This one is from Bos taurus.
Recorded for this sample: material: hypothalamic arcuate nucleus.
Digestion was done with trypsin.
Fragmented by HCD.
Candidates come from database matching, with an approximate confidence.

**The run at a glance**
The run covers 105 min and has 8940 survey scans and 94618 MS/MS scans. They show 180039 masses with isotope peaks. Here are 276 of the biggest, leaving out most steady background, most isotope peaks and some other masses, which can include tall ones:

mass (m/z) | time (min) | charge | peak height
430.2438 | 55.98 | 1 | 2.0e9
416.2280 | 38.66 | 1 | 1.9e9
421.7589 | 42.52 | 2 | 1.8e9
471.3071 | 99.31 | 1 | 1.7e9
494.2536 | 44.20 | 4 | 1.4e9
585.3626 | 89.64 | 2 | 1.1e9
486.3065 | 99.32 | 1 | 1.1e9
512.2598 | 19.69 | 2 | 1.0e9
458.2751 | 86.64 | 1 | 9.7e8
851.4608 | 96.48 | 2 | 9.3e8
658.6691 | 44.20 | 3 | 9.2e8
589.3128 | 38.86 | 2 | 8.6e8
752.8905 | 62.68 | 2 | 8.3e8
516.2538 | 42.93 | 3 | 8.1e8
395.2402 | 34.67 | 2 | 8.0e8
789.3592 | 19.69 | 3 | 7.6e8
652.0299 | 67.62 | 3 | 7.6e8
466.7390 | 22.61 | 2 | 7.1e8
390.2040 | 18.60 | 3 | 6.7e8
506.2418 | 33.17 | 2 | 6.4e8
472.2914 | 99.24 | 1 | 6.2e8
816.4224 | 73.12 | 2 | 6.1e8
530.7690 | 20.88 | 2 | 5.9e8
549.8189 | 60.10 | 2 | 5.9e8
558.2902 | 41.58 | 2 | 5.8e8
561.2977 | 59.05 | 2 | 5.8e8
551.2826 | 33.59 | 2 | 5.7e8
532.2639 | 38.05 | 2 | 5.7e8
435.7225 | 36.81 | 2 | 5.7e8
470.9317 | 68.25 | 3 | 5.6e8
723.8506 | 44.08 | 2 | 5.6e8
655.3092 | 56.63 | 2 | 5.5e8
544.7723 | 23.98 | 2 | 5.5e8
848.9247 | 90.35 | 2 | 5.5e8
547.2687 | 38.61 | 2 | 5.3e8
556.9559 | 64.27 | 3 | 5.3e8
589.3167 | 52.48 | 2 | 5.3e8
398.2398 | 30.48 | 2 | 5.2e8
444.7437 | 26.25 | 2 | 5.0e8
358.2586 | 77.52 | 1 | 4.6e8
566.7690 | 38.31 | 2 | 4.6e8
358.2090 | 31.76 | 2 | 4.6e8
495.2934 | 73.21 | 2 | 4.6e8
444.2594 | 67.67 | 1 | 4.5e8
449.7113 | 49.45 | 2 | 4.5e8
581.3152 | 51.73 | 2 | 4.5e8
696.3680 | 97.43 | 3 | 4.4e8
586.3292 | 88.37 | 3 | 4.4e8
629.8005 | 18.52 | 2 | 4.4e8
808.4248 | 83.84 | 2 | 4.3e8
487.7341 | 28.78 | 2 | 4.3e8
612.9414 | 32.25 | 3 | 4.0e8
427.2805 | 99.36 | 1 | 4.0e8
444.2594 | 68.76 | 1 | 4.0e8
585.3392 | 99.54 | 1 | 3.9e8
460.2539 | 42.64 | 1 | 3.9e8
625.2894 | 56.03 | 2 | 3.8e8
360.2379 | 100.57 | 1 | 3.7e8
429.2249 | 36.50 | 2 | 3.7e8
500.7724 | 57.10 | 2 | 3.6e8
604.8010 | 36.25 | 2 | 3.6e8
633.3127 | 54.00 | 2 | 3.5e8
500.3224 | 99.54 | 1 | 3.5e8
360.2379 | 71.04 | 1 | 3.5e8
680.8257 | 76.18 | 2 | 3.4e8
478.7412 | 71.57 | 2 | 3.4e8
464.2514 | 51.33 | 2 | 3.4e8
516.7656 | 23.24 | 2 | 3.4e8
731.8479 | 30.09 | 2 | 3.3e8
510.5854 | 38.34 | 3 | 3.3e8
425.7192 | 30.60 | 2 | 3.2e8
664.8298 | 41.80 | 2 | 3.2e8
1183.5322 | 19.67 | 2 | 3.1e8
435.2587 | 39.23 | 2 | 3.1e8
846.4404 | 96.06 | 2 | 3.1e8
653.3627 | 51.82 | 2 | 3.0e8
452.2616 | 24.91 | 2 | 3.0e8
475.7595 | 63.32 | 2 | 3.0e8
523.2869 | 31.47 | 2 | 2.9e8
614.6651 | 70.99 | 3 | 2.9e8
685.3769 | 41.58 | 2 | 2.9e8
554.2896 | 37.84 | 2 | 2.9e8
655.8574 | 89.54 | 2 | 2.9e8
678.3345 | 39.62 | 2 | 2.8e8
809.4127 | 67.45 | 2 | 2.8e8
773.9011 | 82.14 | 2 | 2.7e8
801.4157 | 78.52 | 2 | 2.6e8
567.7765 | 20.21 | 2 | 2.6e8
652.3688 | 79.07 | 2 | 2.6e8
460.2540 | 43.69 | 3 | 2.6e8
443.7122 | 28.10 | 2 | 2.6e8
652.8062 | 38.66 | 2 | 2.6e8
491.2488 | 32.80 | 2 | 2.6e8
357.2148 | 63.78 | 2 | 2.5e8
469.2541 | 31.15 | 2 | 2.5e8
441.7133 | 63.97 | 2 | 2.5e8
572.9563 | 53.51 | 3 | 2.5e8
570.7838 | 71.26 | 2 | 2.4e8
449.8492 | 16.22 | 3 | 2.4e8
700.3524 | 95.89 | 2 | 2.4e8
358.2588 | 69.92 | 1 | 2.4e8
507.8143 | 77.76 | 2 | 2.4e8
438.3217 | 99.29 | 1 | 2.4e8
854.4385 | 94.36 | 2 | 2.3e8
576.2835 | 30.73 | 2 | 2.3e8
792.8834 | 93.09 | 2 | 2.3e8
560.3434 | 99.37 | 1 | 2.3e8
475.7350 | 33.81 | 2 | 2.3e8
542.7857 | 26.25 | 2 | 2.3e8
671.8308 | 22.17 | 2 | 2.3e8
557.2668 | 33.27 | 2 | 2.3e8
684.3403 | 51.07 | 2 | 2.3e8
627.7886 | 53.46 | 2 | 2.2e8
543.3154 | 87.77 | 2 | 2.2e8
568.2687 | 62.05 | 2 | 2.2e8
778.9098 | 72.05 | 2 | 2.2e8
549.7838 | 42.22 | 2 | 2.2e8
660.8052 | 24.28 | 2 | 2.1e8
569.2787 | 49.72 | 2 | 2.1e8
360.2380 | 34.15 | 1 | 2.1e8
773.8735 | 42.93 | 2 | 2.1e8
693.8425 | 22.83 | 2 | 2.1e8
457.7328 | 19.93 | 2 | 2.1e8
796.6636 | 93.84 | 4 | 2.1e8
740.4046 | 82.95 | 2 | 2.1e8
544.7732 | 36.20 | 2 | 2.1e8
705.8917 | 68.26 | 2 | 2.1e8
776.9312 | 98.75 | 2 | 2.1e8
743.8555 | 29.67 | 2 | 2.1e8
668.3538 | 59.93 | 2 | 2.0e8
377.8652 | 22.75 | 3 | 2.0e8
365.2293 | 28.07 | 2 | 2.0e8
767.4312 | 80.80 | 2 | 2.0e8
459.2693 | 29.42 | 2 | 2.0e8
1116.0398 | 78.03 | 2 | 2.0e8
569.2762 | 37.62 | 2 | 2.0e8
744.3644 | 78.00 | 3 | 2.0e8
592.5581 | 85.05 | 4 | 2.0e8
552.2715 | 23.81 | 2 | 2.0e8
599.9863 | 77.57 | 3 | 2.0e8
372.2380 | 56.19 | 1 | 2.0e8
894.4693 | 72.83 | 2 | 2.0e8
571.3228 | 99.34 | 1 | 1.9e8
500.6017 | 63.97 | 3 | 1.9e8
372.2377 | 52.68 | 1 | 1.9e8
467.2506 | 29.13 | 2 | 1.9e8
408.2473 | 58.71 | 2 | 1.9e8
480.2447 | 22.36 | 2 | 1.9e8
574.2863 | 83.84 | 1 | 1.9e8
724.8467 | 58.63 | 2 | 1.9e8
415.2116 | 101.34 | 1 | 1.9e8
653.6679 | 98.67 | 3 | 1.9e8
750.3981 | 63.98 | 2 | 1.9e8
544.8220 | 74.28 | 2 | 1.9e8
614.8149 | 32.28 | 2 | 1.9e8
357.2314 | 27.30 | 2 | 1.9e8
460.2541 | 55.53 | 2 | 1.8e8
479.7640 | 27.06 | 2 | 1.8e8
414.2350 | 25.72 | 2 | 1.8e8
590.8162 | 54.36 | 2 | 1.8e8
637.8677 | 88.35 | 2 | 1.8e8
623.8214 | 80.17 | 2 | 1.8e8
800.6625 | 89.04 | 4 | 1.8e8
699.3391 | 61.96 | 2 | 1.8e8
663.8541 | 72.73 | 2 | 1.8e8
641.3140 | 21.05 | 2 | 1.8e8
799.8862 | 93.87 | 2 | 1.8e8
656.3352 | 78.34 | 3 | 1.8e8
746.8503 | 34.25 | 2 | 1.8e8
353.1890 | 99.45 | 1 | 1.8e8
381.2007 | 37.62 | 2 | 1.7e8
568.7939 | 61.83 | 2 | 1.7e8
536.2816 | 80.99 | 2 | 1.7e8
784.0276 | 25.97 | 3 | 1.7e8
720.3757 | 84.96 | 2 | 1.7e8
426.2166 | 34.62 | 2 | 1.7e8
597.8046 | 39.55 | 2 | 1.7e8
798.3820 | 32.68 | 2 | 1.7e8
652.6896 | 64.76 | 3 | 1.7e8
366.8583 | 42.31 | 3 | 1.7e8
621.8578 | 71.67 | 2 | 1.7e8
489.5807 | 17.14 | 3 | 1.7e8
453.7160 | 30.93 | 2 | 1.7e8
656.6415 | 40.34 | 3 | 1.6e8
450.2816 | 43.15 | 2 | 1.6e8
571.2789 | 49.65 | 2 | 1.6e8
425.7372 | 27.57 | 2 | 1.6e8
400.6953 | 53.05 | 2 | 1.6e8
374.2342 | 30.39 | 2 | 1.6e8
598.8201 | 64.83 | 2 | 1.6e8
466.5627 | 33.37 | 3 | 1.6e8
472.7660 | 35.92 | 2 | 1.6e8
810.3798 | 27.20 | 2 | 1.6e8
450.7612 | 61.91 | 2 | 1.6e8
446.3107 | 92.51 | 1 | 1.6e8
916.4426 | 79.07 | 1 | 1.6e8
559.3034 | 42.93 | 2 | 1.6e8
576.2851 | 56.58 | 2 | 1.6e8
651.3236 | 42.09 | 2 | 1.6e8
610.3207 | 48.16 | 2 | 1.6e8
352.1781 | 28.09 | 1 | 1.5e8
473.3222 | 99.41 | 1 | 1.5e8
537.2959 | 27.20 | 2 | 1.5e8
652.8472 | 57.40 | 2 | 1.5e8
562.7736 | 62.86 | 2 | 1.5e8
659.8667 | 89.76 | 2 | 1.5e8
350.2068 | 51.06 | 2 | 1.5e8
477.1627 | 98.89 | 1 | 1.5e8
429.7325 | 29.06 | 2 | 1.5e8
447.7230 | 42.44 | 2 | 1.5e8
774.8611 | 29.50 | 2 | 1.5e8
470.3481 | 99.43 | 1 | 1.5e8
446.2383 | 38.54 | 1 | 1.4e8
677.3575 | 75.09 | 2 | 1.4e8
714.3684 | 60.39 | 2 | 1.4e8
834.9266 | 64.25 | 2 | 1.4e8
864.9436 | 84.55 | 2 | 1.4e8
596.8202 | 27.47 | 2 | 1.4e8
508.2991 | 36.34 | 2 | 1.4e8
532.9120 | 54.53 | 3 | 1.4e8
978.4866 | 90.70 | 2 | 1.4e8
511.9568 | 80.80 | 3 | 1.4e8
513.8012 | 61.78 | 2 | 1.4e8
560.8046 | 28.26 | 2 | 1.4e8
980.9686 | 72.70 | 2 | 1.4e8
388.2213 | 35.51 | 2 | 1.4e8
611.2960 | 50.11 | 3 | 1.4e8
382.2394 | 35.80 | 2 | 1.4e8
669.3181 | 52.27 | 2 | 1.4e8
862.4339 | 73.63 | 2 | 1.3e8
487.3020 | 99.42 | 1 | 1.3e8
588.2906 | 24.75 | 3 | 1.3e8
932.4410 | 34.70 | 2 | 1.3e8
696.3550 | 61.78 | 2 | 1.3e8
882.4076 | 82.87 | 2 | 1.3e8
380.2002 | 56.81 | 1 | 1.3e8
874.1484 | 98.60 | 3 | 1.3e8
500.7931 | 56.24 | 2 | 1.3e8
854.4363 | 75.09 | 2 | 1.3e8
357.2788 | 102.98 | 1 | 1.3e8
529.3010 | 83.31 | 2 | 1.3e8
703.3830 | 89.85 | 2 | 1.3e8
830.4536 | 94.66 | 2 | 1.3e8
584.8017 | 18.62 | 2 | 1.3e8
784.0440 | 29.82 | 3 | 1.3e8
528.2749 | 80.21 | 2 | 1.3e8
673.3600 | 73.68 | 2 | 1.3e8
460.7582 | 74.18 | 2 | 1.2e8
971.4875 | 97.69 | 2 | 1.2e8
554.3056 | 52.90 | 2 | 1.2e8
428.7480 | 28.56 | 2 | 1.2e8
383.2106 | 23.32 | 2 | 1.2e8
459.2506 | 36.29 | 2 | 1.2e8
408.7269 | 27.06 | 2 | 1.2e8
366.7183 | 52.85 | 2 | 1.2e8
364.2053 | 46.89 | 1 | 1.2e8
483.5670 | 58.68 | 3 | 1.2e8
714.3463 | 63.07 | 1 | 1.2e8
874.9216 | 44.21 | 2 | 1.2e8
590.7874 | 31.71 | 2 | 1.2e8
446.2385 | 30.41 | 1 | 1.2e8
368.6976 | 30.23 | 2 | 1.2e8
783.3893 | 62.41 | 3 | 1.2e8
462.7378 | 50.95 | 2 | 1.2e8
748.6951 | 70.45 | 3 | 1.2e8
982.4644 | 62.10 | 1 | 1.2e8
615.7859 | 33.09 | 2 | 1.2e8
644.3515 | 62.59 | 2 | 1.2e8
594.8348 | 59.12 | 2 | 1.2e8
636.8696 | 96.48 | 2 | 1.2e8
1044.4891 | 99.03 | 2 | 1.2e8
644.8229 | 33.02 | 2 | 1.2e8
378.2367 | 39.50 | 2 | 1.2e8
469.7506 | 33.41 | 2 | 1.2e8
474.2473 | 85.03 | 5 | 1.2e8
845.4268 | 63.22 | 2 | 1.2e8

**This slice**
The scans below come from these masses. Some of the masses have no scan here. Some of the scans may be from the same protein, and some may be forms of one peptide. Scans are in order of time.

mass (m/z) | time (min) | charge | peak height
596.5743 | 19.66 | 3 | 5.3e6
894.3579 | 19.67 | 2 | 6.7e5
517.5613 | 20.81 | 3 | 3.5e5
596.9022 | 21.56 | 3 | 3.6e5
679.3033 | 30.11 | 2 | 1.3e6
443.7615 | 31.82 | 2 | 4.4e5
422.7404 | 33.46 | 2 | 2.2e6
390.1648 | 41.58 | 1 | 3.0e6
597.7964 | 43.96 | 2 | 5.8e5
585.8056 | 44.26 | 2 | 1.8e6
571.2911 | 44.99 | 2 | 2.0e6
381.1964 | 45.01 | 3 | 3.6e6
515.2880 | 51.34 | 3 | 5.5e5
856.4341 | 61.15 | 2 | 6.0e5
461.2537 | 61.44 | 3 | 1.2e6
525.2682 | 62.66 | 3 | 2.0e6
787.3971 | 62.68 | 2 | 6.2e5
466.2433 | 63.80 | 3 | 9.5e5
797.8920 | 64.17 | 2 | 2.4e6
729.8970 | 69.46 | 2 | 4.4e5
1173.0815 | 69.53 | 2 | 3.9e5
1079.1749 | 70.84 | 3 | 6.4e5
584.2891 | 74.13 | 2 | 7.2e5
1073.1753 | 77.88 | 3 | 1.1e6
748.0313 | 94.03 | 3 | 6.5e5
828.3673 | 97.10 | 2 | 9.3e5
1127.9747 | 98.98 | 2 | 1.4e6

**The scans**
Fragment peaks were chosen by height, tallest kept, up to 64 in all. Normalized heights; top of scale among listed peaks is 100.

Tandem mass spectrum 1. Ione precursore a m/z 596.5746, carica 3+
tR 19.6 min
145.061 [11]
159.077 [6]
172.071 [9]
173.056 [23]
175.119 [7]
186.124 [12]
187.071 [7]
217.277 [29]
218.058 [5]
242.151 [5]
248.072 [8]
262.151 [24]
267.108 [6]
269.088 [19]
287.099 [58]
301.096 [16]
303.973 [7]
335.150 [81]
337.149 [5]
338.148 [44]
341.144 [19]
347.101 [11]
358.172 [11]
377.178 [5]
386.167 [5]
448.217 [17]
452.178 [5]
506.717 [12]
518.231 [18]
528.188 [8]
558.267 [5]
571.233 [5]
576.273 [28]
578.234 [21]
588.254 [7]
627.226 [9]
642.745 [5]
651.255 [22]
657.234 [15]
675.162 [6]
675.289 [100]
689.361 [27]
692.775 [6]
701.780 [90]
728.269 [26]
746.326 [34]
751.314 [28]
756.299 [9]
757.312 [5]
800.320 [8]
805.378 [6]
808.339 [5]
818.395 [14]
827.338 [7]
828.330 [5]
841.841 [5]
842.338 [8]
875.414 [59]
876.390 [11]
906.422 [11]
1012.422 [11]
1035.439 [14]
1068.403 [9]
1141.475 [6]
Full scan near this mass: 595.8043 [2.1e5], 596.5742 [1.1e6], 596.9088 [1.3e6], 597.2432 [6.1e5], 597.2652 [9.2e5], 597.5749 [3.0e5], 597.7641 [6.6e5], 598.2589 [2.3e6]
Interpretation: DGNVTC(+57.02)EHEAPGADC(+57.02)R
How sure: almost certain, 99%
Explained peaks:
mz,ion
675.289,y_6+
701.780,y_12++
335.150,y_2+
287.099,b_3+
338.148,y_6++
746.326,y_7+
751.314,y_13++
173.056,b_2+
651.255,y_11++
578.234,y_5+
341.144,internal PGAD
269.088,b_3-H2O+
506.717,y_9++
145.061,a_2+
1012.422,y_9+
358.172,a_4+
347.101,internal ADC(+57.02)
172.071,internal GN
528.188,internal TC(+57.02)EH
175.119,y_1+
187.071,internal AD
267.108,internal EH
692.775,y_12-H2O++
1141.475,y_10+
386.167,b_4+
642.745,y_11-NH3++
571.233,y_10++
828.330,y_15-NH3++
808.339,y_14++
Probably mixed in: ASC(+57.02)GELQADSR (2+), giving b_2+ 159.077, y_2+ 262.151, y_3+ 377.178, y_4+ 448.217, y_5+ 576.273, y_6+ 689.361

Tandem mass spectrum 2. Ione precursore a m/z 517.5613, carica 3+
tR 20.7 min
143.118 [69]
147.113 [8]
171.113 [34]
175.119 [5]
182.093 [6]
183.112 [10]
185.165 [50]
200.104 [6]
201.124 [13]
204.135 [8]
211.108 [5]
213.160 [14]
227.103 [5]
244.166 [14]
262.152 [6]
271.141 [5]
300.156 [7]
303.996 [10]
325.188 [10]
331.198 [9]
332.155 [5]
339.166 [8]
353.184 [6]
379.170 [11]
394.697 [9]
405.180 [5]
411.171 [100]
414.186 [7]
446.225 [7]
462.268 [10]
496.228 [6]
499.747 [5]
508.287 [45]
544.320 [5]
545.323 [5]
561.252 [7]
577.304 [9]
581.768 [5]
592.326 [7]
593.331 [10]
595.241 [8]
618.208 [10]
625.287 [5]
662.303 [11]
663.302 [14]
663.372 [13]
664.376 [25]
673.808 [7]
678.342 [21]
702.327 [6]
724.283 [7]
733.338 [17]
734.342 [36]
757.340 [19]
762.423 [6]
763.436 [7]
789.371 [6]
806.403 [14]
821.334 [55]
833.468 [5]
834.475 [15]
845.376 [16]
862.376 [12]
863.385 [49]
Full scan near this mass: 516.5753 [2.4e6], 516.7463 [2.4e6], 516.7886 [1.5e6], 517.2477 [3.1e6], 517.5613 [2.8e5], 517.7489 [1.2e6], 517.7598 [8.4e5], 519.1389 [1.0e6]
Interpretation: M(+15.99)GPSGGEGLEC(+57.02)ERR
How sure: highly likely, 90%
Explained peaks:
mz,ion
673.808,y_12++
496.228,precursor-CH4SO+++
702.327,y_13++
175.119,y_1+
625.287,y_11++
581.768,y_10++
Probably mixed in: GLEATDDSPK (2+), giving y_1+ 147.113, b_2+ 171.113, y_2+ 244.166, b_3+ 300.156, y_3+ 331.198, y_4+ 446.225, y_5+ 561.252, y_6+ 662.303, y_7+ 733.338, y_8+ 862.376

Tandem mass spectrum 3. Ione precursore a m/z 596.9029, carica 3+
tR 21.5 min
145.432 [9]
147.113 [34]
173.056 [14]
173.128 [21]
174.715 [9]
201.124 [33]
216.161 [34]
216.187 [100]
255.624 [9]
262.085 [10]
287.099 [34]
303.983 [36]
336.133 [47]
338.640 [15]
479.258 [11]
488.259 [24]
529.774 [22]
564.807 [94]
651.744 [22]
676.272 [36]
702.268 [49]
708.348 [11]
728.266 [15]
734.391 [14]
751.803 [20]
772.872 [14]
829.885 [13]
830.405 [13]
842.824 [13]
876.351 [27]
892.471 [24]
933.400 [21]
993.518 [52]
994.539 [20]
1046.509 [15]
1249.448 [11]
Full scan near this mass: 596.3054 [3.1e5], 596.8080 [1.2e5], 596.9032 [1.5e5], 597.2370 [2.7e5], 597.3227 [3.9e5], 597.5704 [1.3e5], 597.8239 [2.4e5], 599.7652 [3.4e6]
Interpretation: unknown

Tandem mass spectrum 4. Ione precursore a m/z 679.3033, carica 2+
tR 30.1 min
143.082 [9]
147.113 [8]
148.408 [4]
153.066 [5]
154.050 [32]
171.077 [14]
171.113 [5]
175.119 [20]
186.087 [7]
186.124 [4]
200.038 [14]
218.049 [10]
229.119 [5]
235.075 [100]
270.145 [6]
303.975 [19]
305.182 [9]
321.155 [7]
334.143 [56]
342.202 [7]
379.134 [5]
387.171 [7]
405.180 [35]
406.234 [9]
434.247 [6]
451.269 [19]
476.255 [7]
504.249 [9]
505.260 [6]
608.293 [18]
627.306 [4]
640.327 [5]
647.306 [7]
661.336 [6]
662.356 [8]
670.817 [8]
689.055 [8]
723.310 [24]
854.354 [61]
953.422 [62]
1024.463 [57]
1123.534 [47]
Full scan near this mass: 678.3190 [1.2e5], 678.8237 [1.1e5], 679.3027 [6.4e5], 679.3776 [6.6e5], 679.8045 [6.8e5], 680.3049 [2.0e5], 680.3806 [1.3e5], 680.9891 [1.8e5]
Interpretation: SM(+15.99)VAVMDSDTTGK
How sure: almost certain, 99%
Explained peaks:
mz,ion
235.075,b_2+
953.422,y_9+
854.354,y_8+
1024.463,y_10+
334.143,b_3+
1123.534,y_11+
405.180,b_4+
723.310,y_7+
608.293,y_6+
171.077,b_2-CH4SO+
305.182,y_3+
504.249,b_5+
406.234,y_4+
147.113,y_1+
647.306,precursor-CH4SO++
387.171,b_4-H2O+
476.255,a_5+
270.145,b_3-CH4SO+
171.113,internal VA
186.124,y_2-H2O+

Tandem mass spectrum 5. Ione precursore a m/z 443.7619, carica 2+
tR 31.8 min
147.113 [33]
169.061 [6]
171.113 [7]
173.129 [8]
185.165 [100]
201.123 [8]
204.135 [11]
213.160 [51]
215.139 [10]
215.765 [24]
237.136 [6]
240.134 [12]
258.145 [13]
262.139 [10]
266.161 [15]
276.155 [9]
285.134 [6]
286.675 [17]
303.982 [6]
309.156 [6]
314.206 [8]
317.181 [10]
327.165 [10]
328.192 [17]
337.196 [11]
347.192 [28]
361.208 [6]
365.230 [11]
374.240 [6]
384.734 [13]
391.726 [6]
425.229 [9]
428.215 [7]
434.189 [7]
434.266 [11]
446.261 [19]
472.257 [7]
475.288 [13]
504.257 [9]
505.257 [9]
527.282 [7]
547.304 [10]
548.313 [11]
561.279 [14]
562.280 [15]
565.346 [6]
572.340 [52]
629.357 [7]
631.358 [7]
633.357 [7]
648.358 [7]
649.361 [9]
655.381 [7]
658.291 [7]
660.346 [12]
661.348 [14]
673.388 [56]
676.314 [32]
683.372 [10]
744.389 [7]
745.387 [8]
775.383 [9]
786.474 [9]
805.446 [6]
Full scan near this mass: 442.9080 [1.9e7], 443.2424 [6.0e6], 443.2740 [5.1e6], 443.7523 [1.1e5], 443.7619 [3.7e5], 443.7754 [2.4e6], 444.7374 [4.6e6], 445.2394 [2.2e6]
Interpretation: not identified

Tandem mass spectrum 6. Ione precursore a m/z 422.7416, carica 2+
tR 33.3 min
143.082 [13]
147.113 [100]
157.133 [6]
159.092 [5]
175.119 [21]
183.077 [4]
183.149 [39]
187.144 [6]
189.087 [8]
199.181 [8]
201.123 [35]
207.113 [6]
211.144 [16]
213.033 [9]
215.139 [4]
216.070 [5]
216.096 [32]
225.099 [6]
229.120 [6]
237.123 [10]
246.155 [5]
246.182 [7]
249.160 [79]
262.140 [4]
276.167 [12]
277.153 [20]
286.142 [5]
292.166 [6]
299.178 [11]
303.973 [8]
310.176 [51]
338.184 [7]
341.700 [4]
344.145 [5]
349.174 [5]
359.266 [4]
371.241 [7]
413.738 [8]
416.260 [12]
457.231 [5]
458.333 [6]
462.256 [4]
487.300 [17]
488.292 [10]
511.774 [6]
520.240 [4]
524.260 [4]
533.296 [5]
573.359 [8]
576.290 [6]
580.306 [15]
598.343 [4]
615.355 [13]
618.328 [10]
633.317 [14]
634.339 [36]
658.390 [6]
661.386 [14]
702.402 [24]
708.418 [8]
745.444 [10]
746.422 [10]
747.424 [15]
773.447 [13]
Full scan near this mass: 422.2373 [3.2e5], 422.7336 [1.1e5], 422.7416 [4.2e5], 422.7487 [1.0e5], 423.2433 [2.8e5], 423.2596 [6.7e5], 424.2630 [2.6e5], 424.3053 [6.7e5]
Interpretation: AAEDVLVK
How sure: almost certain, 98%
Explained peaks:
mz,ion
147.113,y_1+
702.402,y_6+
143.082,b_2+
773.447,y_7+
413.738,precursor-H2O++
573.359,y_5+
246.182,y_2+
458.333,y_4+
344.145,internal EDV
457.231,internal EDVL
359.266,y_3+

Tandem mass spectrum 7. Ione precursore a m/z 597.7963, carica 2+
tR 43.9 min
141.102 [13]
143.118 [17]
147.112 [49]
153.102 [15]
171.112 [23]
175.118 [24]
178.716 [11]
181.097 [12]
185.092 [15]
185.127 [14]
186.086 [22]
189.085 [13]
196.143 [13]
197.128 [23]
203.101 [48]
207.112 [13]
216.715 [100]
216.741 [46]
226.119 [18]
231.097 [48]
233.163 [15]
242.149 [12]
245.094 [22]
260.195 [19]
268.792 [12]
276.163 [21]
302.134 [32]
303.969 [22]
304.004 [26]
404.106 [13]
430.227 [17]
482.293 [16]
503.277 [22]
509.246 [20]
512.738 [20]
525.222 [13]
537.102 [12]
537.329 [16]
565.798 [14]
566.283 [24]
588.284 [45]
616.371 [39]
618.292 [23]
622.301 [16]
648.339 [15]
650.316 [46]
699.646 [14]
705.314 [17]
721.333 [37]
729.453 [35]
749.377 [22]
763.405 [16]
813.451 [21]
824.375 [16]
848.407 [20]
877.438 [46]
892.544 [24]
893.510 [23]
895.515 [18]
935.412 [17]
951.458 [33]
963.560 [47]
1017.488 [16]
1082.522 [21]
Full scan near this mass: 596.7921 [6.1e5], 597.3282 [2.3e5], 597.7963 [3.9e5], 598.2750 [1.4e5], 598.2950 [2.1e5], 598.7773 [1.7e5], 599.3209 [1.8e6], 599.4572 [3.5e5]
Interpretation: LGM(+15.99)NLM(+15.99)NELK
How sure: almost certain, 99%
Explained peaks:
mz,ion
147.112,y_1+
650.316,y_5+
877.438,y_7+
171.112,b_2+
503.277,y_4+
512.738,y_8++
260.195,y_2+
935.412,b_8+
143.118,a_2+
430.227,y_7-H2O++
763.405,y_6+
153.102,b_2-H2O+
565.798,precursor-CH4SO++

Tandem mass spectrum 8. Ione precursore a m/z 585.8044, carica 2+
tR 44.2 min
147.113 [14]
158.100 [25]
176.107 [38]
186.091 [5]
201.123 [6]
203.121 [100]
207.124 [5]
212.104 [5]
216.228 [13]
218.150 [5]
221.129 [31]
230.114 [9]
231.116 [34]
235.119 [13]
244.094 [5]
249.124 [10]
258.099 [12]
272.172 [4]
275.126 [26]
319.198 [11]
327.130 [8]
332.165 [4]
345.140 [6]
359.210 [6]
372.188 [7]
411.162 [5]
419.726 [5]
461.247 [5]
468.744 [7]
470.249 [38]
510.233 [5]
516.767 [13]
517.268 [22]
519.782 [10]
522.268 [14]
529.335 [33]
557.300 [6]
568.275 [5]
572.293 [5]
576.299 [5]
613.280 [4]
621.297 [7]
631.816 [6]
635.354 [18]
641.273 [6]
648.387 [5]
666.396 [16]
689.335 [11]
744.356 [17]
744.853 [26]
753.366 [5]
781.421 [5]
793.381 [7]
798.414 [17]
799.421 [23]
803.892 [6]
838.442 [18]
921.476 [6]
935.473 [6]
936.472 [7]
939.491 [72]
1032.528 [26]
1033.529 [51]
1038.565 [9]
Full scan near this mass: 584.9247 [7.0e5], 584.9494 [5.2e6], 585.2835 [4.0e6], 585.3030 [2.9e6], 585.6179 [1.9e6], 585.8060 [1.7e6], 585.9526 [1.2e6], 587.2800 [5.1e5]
Interpretation: HPGGLHPDNVK
How sure: highly likely, 90%
Explained peaks:
mz,ion
1033.529,y_10+
517.268,y_10++
147.113,y_1+
235.119,b_2+
793.381,b_8-H2O+
468.744,y_9++
936.472,y_9+
572.293,y_5+
207.124,a_2+

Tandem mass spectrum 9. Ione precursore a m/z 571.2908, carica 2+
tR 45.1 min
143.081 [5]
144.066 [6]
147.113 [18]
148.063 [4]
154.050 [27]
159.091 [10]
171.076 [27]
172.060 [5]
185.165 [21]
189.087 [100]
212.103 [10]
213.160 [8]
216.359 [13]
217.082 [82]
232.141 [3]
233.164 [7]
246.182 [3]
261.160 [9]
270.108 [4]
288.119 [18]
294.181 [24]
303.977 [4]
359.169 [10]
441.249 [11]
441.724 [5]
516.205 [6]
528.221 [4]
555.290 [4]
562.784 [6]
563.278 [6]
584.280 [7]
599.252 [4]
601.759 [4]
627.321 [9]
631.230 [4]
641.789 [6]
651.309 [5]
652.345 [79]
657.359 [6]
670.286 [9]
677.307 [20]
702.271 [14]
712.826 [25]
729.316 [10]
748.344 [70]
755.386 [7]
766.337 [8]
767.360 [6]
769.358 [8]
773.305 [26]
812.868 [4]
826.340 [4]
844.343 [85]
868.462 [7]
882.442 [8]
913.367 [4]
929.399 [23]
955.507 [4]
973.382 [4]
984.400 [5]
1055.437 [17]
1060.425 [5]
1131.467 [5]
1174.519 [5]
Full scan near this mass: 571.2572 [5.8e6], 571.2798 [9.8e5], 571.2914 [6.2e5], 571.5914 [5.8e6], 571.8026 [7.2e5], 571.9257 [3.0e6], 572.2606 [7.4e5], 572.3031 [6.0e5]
Interpretation: WSLQSEVHR
How sure: highly likely, 90%
Explained peaks:
mz,ion
159.091,immonium W
627.321,y_5+
755.386,y_6+
584.280,b_5-H2O+
868.462,y_7+
562.784,precursor-NH3++
955.507,y_8+

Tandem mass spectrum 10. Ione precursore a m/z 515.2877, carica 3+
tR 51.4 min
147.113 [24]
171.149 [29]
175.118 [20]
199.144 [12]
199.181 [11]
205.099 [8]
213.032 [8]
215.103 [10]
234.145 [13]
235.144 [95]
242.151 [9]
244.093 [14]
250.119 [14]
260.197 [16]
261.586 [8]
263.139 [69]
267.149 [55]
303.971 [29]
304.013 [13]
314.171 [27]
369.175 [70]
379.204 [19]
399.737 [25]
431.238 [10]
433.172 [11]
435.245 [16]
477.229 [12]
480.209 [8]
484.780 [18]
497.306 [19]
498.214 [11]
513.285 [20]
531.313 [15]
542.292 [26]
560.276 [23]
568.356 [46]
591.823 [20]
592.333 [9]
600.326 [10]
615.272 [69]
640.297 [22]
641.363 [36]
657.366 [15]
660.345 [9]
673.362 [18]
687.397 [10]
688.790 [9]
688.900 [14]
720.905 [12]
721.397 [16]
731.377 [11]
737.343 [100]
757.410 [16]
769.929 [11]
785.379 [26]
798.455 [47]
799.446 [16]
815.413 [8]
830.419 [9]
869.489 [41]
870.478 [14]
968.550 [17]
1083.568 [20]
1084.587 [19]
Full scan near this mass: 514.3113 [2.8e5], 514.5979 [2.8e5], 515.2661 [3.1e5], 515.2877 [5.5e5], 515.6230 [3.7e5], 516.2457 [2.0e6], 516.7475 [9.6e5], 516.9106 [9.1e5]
Interpretation: VYVVDVATEPRAPK
How sure: almost certain, 99%
Explained peaks:
mz,ion
235.144,a_2+
263.139,b_2+
798.455,y_7+
568.356,y_5+
869.489,y_8+
641.363,y_12++
314.171,internal VVD
542.292,y_10++
147.113,y_1+
591.823,y_11++
1083.568,y_10+
484.780,y_9++
968.550,y_9+
435.245,y_8++
657.366,b_6-H2O+

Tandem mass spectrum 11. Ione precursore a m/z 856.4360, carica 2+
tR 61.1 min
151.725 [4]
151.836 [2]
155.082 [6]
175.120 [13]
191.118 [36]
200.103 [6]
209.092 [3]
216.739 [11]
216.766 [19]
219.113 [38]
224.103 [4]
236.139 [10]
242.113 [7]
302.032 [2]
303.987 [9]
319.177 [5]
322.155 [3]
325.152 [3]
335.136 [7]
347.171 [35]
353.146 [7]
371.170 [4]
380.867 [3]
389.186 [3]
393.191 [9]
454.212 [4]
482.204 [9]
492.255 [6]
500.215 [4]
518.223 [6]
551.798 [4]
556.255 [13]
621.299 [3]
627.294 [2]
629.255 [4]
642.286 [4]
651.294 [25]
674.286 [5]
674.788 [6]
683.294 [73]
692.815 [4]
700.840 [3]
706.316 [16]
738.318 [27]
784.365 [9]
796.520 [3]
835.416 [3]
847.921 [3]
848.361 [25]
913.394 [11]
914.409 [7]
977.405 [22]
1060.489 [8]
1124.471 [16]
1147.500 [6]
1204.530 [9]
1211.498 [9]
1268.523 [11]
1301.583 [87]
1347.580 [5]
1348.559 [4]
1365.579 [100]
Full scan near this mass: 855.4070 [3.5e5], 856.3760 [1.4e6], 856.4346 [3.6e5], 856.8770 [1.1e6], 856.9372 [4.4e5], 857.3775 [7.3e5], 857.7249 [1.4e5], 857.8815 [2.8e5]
Interpretation: no confident match
Part of the spectrum fits: FAQPGSFEYEYAM(+15.99)R (2+), giving y_1+ 175.120, b_2+ 219.113, y_2+ 322.155, b_3+ 347.171, y_3+ 393.191, y_4+ 556.255, y_6+ 848.361, y_7+ 977.405, y_8+ 1124.471, y_9+ 1211.498, y_10+ 1268.523, y_11+ 1365.579

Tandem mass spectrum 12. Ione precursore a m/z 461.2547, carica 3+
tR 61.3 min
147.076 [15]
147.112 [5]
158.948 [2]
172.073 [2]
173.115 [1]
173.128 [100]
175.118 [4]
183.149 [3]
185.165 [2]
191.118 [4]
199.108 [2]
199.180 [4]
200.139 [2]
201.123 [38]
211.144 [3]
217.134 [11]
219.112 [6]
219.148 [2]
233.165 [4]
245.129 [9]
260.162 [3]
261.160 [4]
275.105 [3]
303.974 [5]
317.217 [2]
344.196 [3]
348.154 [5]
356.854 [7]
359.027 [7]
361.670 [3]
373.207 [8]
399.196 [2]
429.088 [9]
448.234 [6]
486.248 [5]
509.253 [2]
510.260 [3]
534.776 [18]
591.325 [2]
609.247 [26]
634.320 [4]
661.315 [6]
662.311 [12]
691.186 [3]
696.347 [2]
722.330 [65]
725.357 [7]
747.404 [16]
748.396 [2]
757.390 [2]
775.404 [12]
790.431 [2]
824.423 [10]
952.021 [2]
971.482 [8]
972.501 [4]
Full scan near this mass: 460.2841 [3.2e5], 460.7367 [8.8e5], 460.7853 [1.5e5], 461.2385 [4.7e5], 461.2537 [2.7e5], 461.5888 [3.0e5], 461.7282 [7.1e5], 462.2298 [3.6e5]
Interpretation: TVLPFVNTHPEK
How sure: almost certain, 99%
Explained peaks:
mz,ion
173.128,a_2+
201.123,b_2+
534.776,y_9++
217.134,internal PF-CO
824.423,y_7+
245.129,internal PF
373.207,y_3+
971.482,y_8+
725.357,y_6+
356.854,y_9+++
147.112,y_1+
486.248,y_8++
183.149,internal LP-CO
344.196,internal PFV
510.260,y_4+
211.144,internal LP
696.347,internal PFVNTH
591.325,y_10++

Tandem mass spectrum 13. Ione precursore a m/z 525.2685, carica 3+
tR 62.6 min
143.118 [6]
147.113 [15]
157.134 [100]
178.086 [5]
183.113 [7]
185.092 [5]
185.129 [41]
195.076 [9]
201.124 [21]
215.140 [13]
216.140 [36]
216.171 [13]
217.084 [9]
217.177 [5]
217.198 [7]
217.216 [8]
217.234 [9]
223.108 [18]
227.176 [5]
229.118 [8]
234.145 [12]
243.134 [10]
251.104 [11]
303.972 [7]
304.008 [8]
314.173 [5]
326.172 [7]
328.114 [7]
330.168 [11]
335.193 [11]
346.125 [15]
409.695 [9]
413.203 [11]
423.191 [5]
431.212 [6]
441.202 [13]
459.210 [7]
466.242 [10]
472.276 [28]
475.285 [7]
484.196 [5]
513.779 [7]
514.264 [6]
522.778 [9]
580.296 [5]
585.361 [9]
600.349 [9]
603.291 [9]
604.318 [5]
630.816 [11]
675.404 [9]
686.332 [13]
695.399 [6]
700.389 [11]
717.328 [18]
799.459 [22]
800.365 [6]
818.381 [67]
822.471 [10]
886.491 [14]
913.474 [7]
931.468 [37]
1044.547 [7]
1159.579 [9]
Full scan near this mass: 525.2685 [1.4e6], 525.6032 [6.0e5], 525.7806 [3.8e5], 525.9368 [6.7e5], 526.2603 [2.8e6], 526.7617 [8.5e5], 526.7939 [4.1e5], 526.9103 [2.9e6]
Interpretation: ALETDLLTNMHTSK
How sure: almost certain, 99%
Explained peaks:
mz,ion
157.134,a_2+
818.381,y_7+
185.129,b_2+
931.468,y_8+
201.124,internal DL-CO
717.328,y_6+
147.113,y_1+
346.125,internal ETD
686.332,y_12-H2O++
215.140,internal LT
234.145,y_2+
335.193,y_3+
630.816,y_11++
330.168,internal TDL
243.134,internal LE
466.242,y_8++
603.291,y_5+
217.084,internal TD
1159.579,y_10+
522.778,y_9++
409.695,y_7++
229.118,internal DL
513.779,y_9-H2O++
1044.547,y_9+
459.210,internal LETD
328.114,internal ETD-H2O
800.365,y_7-H2O+
514.264,y_9-NH3++
484.196,internal TNMH
227.176,internal LL
314.173,b_3+
580.296,y_10++
Probably mixed in: YSVDIPLDK (2+), giving b_2+ 251.104, y_4+ 472.276, y_5+ 585.361, y_6+ 700.389, y_7+ 799.459, y_8+ 886.491

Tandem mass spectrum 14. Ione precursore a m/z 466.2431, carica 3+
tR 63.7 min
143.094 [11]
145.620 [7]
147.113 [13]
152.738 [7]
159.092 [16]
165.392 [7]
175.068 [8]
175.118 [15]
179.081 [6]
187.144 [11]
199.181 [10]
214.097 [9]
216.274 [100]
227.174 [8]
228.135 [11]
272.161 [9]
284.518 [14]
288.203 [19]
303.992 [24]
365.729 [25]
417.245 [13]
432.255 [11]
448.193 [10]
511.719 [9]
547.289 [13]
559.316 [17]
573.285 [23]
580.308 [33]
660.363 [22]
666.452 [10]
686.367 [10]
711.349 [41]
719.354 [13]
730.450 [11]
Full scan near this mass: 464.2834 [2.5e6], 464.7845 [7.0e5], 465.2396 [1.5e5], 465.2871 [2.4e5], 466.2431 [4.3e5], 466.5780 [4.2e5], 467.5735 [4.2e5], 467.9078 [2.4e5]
Interpretation: TKDDIIMYEIR
How sure: almost certain, 99%
Explained peaks:
mz,ion
711.349,y_5+
580.308,y_4+
573.285,b_5+
288.203,y_2+
175.118,y_1+
417.245,y_3+
686.367,b_6+

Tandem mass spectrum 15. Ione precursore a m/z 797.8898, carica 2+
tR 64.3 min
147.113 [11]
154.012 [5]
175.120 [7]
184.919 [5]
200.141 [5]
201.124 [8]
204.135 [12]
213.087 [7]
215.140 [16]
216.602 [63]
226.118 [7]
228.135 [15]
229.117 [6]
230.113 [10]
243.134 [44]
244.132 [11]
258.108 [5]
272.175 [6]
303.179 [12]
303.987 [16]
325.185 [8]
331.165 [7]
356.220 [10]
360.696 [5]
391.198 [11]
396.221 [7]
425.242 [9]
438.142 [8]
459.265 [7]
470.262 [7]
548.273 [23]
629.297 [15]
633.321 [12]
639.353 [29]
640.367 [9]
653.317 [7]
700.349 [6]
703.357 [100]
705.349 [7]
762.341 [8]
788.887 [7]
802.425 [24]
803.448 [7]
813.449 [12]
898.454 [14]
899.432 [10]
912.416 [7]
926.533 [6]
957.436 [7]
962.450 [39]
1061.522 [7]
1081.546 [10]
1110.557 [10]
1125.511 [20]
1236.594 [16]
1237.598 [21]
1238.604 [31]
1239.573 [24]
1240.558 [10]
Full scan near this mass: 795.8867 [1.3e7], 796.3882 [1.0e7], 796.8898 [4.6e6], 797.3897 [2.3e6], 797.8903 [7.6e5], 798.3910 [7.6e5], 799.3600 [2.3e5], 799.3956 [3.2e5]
Interpretation: LELNYC(+57.02)VPM(+15.99)GVQR
How sure: almost certain, 99%
Explained peaks:
mz,ion
703.357,y_6+
243.134,b_2+
962.450,y_8+
802.425,y_7+
1239.573,y_10+
1125.511,y_9+
215.140,a_2+
898.454,y_8-CH4SO+
633.321,b_5+
303.179,y_2+
391.198,internal LNY
356.220,b_3+
438.142,internal NYC(+57.02)
788.887,precursor-H2O++
459.265,y_4+
470.262,b_4+
175.120,y_1+
1061.522,y_9-CH4SO+

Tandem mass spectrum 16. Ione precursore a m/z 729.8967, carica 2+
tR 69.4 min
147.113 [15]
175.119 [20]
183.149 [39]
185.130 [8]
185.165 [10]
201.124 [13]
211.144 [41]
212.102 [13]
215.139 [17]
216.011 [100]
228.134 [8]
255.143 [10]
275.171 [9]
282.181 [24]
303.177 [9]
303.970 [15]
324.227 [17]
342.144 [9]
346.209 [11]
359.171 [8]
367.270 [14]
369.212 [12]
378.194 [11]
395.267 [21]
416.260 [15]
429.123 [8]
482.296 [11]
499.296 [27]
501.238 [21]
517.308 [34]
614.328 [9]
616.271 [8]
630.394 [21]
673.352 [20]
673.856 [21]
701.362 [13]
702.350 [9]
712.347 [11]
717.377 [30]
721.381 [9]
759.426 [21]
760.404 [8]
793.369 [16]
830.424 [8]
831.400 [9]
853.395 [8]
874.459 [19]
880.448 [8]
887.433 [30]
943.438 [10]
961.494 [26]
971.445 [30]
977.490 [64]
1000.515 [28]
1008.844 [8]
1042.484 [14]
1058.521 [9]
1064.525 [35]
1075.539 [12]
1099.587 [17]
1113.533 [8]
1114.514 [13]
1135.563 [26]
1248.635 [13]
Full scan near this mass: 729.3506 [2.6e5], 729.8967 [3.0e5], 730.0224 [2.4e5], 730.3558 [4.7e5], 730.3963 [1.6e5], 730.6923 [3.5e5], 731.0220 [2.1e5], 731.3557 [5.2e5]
Interpretation: LPLASPYPLEGSSK
How sure: almost certain, 99%
Explained peaks:
mz,ion
977.490,y_9+
211.144,b_2+
183.149,a_2+
1064.525,y_10+
717.377,y_7+
1135.563,y_11+
282.181,internal PLA
673.856,y_13++ 13C
395.267,b_4+
673.352,y_13++
324.227,b_3+
147.113,y_1+
367.270,a_4+
1248.635,y_12+
369.212,internal PLAS
482.296,b_5+
378.194,y_4+
721.381,precursor-NH3++
880.448,y_8+

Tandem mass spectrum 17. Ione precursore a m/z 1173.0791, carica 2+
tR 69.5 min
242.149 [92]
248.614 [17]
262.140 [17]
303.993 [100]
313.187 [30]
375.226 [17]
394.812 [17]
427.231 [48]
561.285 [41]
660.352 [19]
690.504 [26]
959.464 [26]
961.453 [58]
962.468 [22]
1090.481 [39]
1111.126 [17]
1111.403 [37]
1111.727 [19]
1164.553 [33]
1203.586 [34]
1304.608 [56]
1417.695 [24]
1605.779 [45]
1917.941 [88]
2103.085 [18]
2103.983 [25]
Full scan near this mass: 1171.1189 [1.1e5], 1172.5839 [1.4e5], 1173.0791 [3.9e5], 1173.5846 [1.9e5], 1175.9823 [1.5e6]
Interpretation: IQANPSQSTLTLEGEDVGELDK picked at isotope +1
How sure: almost certain, 98%
Explained peaks:
mz,ion
242.149,b_2+
1917.941,y_18+
961.453,y_9+
1304.608,y_12+
427.231,b_4+
1605.779,y_15+
561.285,y_5+
1090.481,y_10+
1203.586,y_11+
313.187,b_3+
959.464,y_18++
1417.695,y_13+
660.352,y_6+
262.140,y_2+
375.226,y_3+

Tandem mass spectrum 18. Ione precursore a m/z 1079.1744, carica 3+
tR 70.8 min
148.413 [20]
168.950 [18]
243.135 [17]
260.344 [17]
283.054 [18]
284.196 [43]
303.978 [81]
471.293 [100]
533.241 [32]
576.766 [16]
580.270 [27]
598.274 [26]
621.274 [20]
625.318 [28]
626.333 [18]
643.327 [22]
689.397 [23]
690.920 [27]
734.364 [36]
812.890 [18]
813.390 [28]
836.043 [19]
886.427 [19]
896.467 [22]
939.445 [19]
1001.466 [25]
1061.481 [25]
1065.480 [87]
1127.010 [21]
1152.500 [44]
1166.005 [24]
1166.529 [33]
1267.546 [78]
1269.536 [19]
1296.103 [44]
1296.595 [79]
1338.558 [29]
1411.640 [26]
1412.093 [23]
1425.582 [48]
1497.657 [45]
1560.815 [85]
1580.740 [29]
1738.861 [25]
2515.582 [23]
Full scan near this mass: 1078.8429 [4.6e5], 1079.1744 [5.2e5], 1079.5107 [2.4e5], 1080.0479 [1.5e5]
Interpretation: GLLETEPLQGRDEDAIASADSPSM(+15.99)LSEEEK picked at isotope +2
How sure: more likely than not, 65%
Alternative assignments: GLLETEPLQGRDEDAIASADSP(+15.99)SMLSEEEK picked at isotope +2 - less likely, 20%; something unlisted - less likely, 15%
Explained peaks, assuming the first:
mz,ion
1065.480,y_9+
1296.595,y_24++ 13C
1267.546,y_11+
1425.582,y_13+
1296.103,y_24++
1152.500,y_10+
284.196,b_3+
734.364,y_6+
533.241,y_9++
1338.558,y_12+
813.390,b_15++ 13C
625.318,b_6-H2O+
643.327,b_6+
1127.010,y_21++
621.274,y_5+
812.890,b_15++
576.766,y_10++

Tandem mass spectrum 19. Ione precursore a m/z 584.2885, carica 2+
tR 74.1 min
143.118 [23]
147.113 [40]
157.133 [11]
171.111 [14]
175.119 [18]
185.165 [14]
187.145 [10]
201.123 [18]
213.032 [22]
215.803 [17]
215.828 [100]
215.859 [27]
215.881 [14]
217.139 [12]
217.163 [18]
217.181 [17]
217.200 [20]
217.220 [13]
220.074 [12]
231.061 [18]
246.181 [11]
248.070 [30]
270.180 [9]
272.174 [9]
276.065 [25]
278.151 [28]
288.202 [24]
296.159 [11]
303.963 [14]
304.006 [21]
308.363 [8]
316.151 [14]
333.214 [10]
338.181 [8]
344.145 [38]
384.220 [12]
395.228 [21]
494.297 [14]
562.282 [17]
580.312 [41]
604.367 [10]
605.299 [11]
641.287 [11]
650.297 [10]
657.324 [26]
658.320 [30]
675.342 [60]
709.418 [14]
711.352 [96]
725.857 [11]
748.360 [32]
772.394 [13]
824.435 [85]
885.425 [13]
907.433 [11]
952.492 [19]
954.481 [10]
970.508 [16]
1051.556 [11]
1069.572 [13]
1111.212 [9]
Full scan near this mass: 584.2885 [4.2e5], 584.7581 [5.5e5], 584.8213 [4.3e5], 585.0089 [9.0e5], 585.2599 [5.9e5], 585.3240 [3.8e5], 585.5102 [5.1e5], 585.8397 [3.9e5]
Against scan 14, the neutral mass is about 229.15 Da lighter. Recurring here: that scan's y_1+, y_2+, y_4+ and y_5+. Shifted by that mass: that scan's b_5+ to 344.145 (b_3+ here).
Interpretation: DDIIMYEIR
How sure: almost certain, 99%
Explained peaks:
mz,ion
711.352,y_5+
824.435,y_6+
580.312,y_4+
344.145,b_3+
288.202,y_2+
231.061,b_2+
175.119,y_1+
316.151,a_3+
Probably mixed in: SC(+57.02)C(+57.02)DYSLHVDITHWNDSVK (4+), giving y_1+ 147.113, y_2+ 246.181, b_2+ 248.070, y_3+ 333.214, y_5+ 562.282, y_6+ 748.360, y_7+ 885.425

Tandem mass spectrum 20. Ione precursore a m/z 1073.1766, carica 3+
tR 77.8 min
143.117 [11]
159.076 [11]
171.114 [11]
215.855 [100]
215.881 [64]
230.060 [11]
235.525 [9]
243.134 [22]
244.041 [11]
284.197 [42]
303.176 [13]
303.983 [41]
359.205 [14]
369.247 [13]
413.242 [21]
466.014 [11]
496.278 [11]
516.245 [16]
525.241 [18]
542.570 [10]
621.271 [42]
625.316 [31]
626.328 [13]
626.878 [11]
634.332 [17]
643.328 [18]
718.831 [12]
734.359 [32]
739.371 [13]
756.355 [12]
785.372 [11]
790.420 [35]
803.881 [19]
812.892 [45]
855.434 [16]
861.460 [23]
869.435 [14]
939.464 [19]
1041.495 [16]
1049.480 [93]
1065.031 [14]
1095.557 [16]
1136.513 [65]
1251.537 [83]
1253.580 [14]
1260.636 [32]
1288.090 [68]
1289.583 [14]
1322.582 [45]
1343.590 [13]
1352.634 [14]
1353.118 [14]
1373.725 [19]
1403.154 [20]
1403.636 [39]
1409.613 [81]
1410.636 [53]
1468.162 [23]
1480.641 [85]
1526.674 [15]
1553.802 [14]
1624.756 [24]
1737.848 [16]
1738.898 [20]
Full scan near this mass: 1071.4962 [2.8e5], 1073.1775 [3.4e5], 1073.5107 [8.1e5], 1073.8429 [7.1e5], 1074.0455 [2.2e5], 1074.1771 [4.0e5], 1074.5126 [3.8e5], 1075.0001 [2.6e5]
Interpretation: GLLETEPLQGRDEDAIASADSPSMLSEEEK
How sure: highly likely, 90%
Explained peaks:
mz,ion
1049.480,y_9+
1480.641,y_14+
1251.537,y_11+
1409.613,y_13+
1288.090,y_24++
1136.513,y_10+
812.892,b_15++
1322.582,y_12+
621.271,y_5+
284.197,b_3+
734.359,y_6+
625.316,b_6-H2O+
1624.756,b_15+
243.134,internal LE
413.242,b_4+
1403.154,y_26++
939.464,b_18-H2O++
803.881,b_15-H2O++
525.241,y_9++
643.328,b_6+
1737.848,b_16+
516.245,y_9-H2O++
1041.495,b_20++
1352.634,y_25++
869.435,b_16++
1343.590,y_25-H2O++
171.114,b_2+
143.117,a_2+
159.076,internal AS
496.278,b_5-H2O+
Probably mixed in: VIESTQDLGNDLAGVM(+15.99)ALQR (2+), giving y_2+ 303.176, y_5+ 634.332, y_7+ 790.420, y_8+ 861.460, y_12+ 1260.636, y_13+ 1373.725

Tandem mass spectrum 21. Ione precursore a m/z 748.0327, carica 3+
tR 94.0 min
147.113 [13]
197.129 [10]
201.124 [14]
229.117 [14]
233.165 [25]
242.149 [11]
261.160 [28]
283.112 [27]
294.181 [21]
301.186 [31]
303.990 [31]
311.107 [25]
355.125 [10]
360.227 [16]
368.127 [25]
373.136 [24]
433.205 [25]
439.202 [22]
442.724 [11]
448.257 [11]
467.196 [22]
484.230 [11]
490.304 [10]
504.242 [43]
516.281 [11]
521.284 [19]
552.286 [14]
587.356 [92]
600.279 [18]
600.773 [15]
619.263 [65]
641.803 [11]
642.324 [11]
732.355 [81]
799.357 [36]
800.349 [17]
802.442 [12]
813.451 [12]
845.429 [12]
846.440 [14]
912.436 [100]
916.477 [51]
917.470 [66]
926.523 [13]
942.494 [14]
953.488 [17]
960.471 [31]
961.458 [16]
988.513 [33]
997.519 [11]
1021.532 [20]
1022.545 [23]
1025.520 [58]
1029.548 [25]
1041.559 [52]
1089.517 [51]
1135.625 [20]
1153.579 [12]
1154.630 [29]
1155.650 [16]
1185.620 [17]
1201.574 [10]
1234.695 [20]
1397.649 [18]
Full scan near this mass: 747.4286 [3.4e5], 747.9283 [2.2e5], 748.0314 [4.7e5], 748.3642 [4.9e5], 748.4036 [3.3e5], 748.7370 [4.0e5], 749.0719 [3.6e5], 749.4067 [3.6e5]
Interpretation: AFQHWELIQEDILDAGNDK
How sure: almost certain, 99%
Explained peaks:
mz,ion
912.436,b_7+
732.355,y_7+
619.263,y_6+
1025.520,b_8+
1089.517,y_10+
504.242,y_5+
799.357,b_6+
960.471,y_9+
433.205,y_4+
373.136,internal QED
1397.649,b_11+
600.279,y_11-H2O++
600.773,y_11-NH3++
147.113,y_1+
1153.579,b_9+
845.429,y_8+
484.230,b_4+
355.125,internal QED-H2O
Probably mixed in: M(+15.99)YGVLPWNAFPGK (2+), giving y_3+ 301.186, b_2+ 311.107, b_3+ 368.127, y_4+ 448.257, b_4+ 467.196, y_9+ 1029.548

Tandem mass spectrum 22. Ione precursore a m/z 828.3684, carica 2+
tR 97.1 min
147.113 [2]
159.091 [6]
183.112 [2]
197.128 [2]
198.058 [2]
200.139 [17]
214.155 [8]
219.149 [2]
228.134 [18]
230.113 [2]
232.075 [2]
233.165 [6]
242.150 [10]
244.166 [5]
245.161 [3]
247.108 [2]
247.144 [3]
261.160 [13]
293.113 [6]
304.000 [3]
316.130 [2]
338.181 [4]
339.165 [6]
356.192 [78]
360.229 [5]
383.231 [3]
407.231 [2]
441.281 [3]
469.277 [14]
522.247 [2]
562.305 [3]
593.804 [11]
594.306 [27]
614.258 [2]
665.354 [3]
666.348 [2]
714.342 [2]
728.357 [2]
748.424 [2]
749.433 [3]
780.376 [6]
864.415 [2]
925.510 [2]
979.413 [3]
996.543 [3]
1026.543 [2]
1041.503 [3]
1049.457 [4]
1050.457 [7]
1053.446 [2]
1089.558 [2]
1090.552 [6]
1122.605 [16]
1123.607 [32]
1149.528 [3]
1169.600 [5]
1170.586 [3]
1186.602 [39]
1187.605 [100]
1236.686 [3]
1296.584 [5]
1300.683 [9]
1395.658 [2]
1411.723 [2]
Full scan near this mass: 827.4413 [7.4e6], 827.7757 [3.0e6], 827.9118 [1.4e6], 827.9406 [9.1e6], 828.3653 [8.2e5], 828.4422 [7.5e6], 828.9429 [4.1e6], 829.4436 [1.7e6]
Interpretation: AC(+57.02)ADTIDPTTLWEY
How sure: about even, 60%
Alternative assignments: something unlisted - about even, 40%
Explained peaks:
mz,ion
293.113,y_2-H2O+
159.091,immonium W
232.075,b_2+
614.258,b_6-H2O+
Probably mixed in: NLQIPPEDLIDM(+15.99)LK (2+), giving y_1+ 147.113, b_2+ 228.134, b_3+ 356.192, y_3+ 407.231, b_4+ 469.277, y_6+ 748.424, y_10+ 1186.602

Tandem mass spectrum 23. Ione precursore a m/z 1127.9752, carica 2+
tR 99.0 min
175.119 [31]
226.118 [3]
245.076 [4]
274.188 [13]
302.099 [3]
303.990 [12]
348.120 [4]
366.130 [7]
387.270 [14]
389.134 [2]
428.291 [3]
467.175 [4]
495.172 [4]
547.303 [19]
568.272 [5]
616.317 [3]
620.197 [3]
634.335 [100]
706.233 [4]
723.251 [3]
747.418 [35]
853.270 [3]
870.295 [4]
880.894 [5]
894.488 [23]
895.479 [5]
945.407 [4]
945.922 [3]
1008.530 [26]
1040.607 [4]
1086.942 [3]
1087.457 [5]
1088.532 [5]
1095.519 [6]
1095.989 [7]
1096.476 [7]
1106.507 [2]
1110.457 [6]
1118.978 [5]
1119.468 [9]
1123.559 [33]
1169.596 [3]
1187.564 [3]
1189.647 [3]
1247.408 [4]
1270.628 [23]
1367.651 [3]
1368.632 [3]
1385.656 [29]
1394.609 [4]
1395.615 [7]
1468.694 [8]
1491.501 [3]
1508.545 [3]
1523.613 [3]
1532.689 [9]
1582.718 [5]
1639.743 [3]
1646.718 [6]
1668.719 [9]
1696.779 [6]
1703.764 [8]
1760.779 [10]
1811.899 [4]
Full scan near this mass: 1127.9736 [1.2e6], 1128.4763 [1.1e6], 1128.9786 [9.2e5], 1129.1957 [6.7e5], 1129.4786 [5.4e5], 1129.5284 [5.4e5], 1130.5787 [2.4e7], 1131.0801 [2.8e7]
Interpretation: YSDEGGNM(+15.99)DFDNFISC(+57.02)LVR
How sure: almost certain, 99%
Explained peaks:
mz,ion
634.335,y_5+
747.418,y_6+
1123.559,y_9+
175.119,y_1+
1385.656,y_11+
1008.530,y_8+
894.488,y_7+
1270.628,y_10+
547.303,y_4+
387.270,y_3+
274.188,y_2+
1760.779,y_15+
1119.468,precursor-NH3++
1532.689,y_12+
1468.694,y_12-CH4SO+
1703.764,y_14+
366.130,b_3+
1646.718,y_13+
1696.779,y_15-CH4SO+
1118.978,precursor-H2O++
880.894,y_15++
245.076,internal DE
706.233,b_7-NH3+
945.407,y_16++
348.120,b_3-H2O+
1247.408,b_11+
495.172,b_4+
467.175,a_4+
870.295,b_8+
1491.501,b_13-NH3+
1367.651,y_11-H2O+
302.099,internal DEG
1368.632,y_11-NH3+
853.270,b_8-NH3+
389.134,internal SDEG

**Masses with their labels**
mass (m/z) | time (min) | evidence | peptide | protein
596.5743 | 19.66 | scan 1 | DGNVTC(+57.02)EHEAPGADC(+57.02)R | FSCN1
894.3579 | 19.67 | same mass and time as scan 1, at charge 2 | DGNVTC(+57.02)EHEAPGADC(+57.02)R | FSCN1
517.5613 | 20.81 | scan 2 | M(+15.99)GPSGGEGLEC(+57.02)ERR | LASP1
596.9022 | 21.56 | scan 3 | unlabelled | -
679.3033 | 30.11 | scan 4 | SM(+15.99)VAVMDSDTTGK | CAPNS1
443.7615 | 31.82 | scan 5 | unlabelled | -
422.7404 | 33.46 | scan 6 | AAEDVLVK | CLSTN1
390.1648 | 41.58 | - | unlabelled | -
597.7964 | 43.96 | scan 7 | LGM(+15.99)NLM(+15.99)NELK | TPD52L1
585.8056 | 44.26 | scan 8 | HPGGLHPDNVK | CDK14
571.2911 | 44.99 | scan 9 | WSLQSEVHR | FSCN1
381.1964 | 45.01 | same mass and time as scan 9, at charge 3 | WSLQSEVHR | FSCN1
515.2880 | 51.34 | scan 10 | VYVVDVATEPRAPK | SELENBP1
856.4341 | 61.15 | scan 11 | unlabelled | -
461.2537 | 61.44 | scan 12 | TVLPFVNTHPEK | ITGB2
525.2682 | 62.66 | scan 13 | ALETDLLTNMHTSK | NTS
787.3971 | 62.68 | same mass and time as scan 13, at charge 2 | ALETDLLTNMHTSK | NTS
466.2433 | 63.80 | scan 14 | TKDDIIMYEIR | SAMM50
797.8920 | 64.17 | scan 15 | LELNYC(+57.02)VPM(+15.99)GVQR | SAMM50
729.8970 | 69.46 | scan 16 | LPLASPYPLEGSSK | CAMSAP3
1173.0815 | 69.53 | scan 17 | IQANPSQSTLTLEGEDVGELDK picked at isotope +1 | CLSTN1
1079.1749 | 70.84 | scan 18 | GLLETEPLQGRDEDAIASADSPSM(+15.99)LSEEEK picked at isotope +2 (site uncertain) | TPD52L1
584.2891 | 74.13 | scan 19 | DDIIMYEIR | SAMM50
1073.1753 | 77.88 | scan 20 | GLLETEPLQGRDEDAIASADSPSMLSEEEK | TPD52L1
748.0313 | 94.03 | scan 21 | AFQHWELIQEDILDAGNDK | NTS
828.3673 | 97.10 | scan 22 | AC(+57.02)ADTIDPTTLWEY (uncertain) | FSCN1, if the peptide is right
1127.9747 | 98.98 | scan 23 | YSDEGGNM(+15.99)DFDNFISC(+57.02)LVR | CAPNS1

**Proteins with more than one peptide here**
- Scans 1 and 9: 2 peptides of Fascin (FSCN1, Q3MHK9). These scans cover residues 75-90 and 101-109 of its 493 residues. Scan 22 may belong here too.
- Scans 4 and 23: 2 peptides of Calpain small subunit 1 (CAPNS1, P13135). These scans cover residues 141-153 and 212-230 of its 263 residues.
- Scans 6 and 17: 2 peptides of Calsyntenin-1 (CLSTN1, F1MD95). These scans cover residues 247-254 and 579-600 of its 980 residues.
- Scans 7, 18 and 20: 2 peptides of TPD52 like 1 (TPD52L1, Q0VBY4). These scans cover residues 7-36 and 71-80 of its 209 residues.
- Scans 13 and 21: 2 peptides of Neurotensin/neuromedin N (NTS, P01156). These scans cover residues 32-45 and 115-133 of its 170 residues.
- Scans 14, 15 and 19: 3 peptides of Sorting and assembly machinery component 50 homolog (SAMM50, Q2HJ55). These scans cover residues 58-68 and 440-452 of its 469 residues.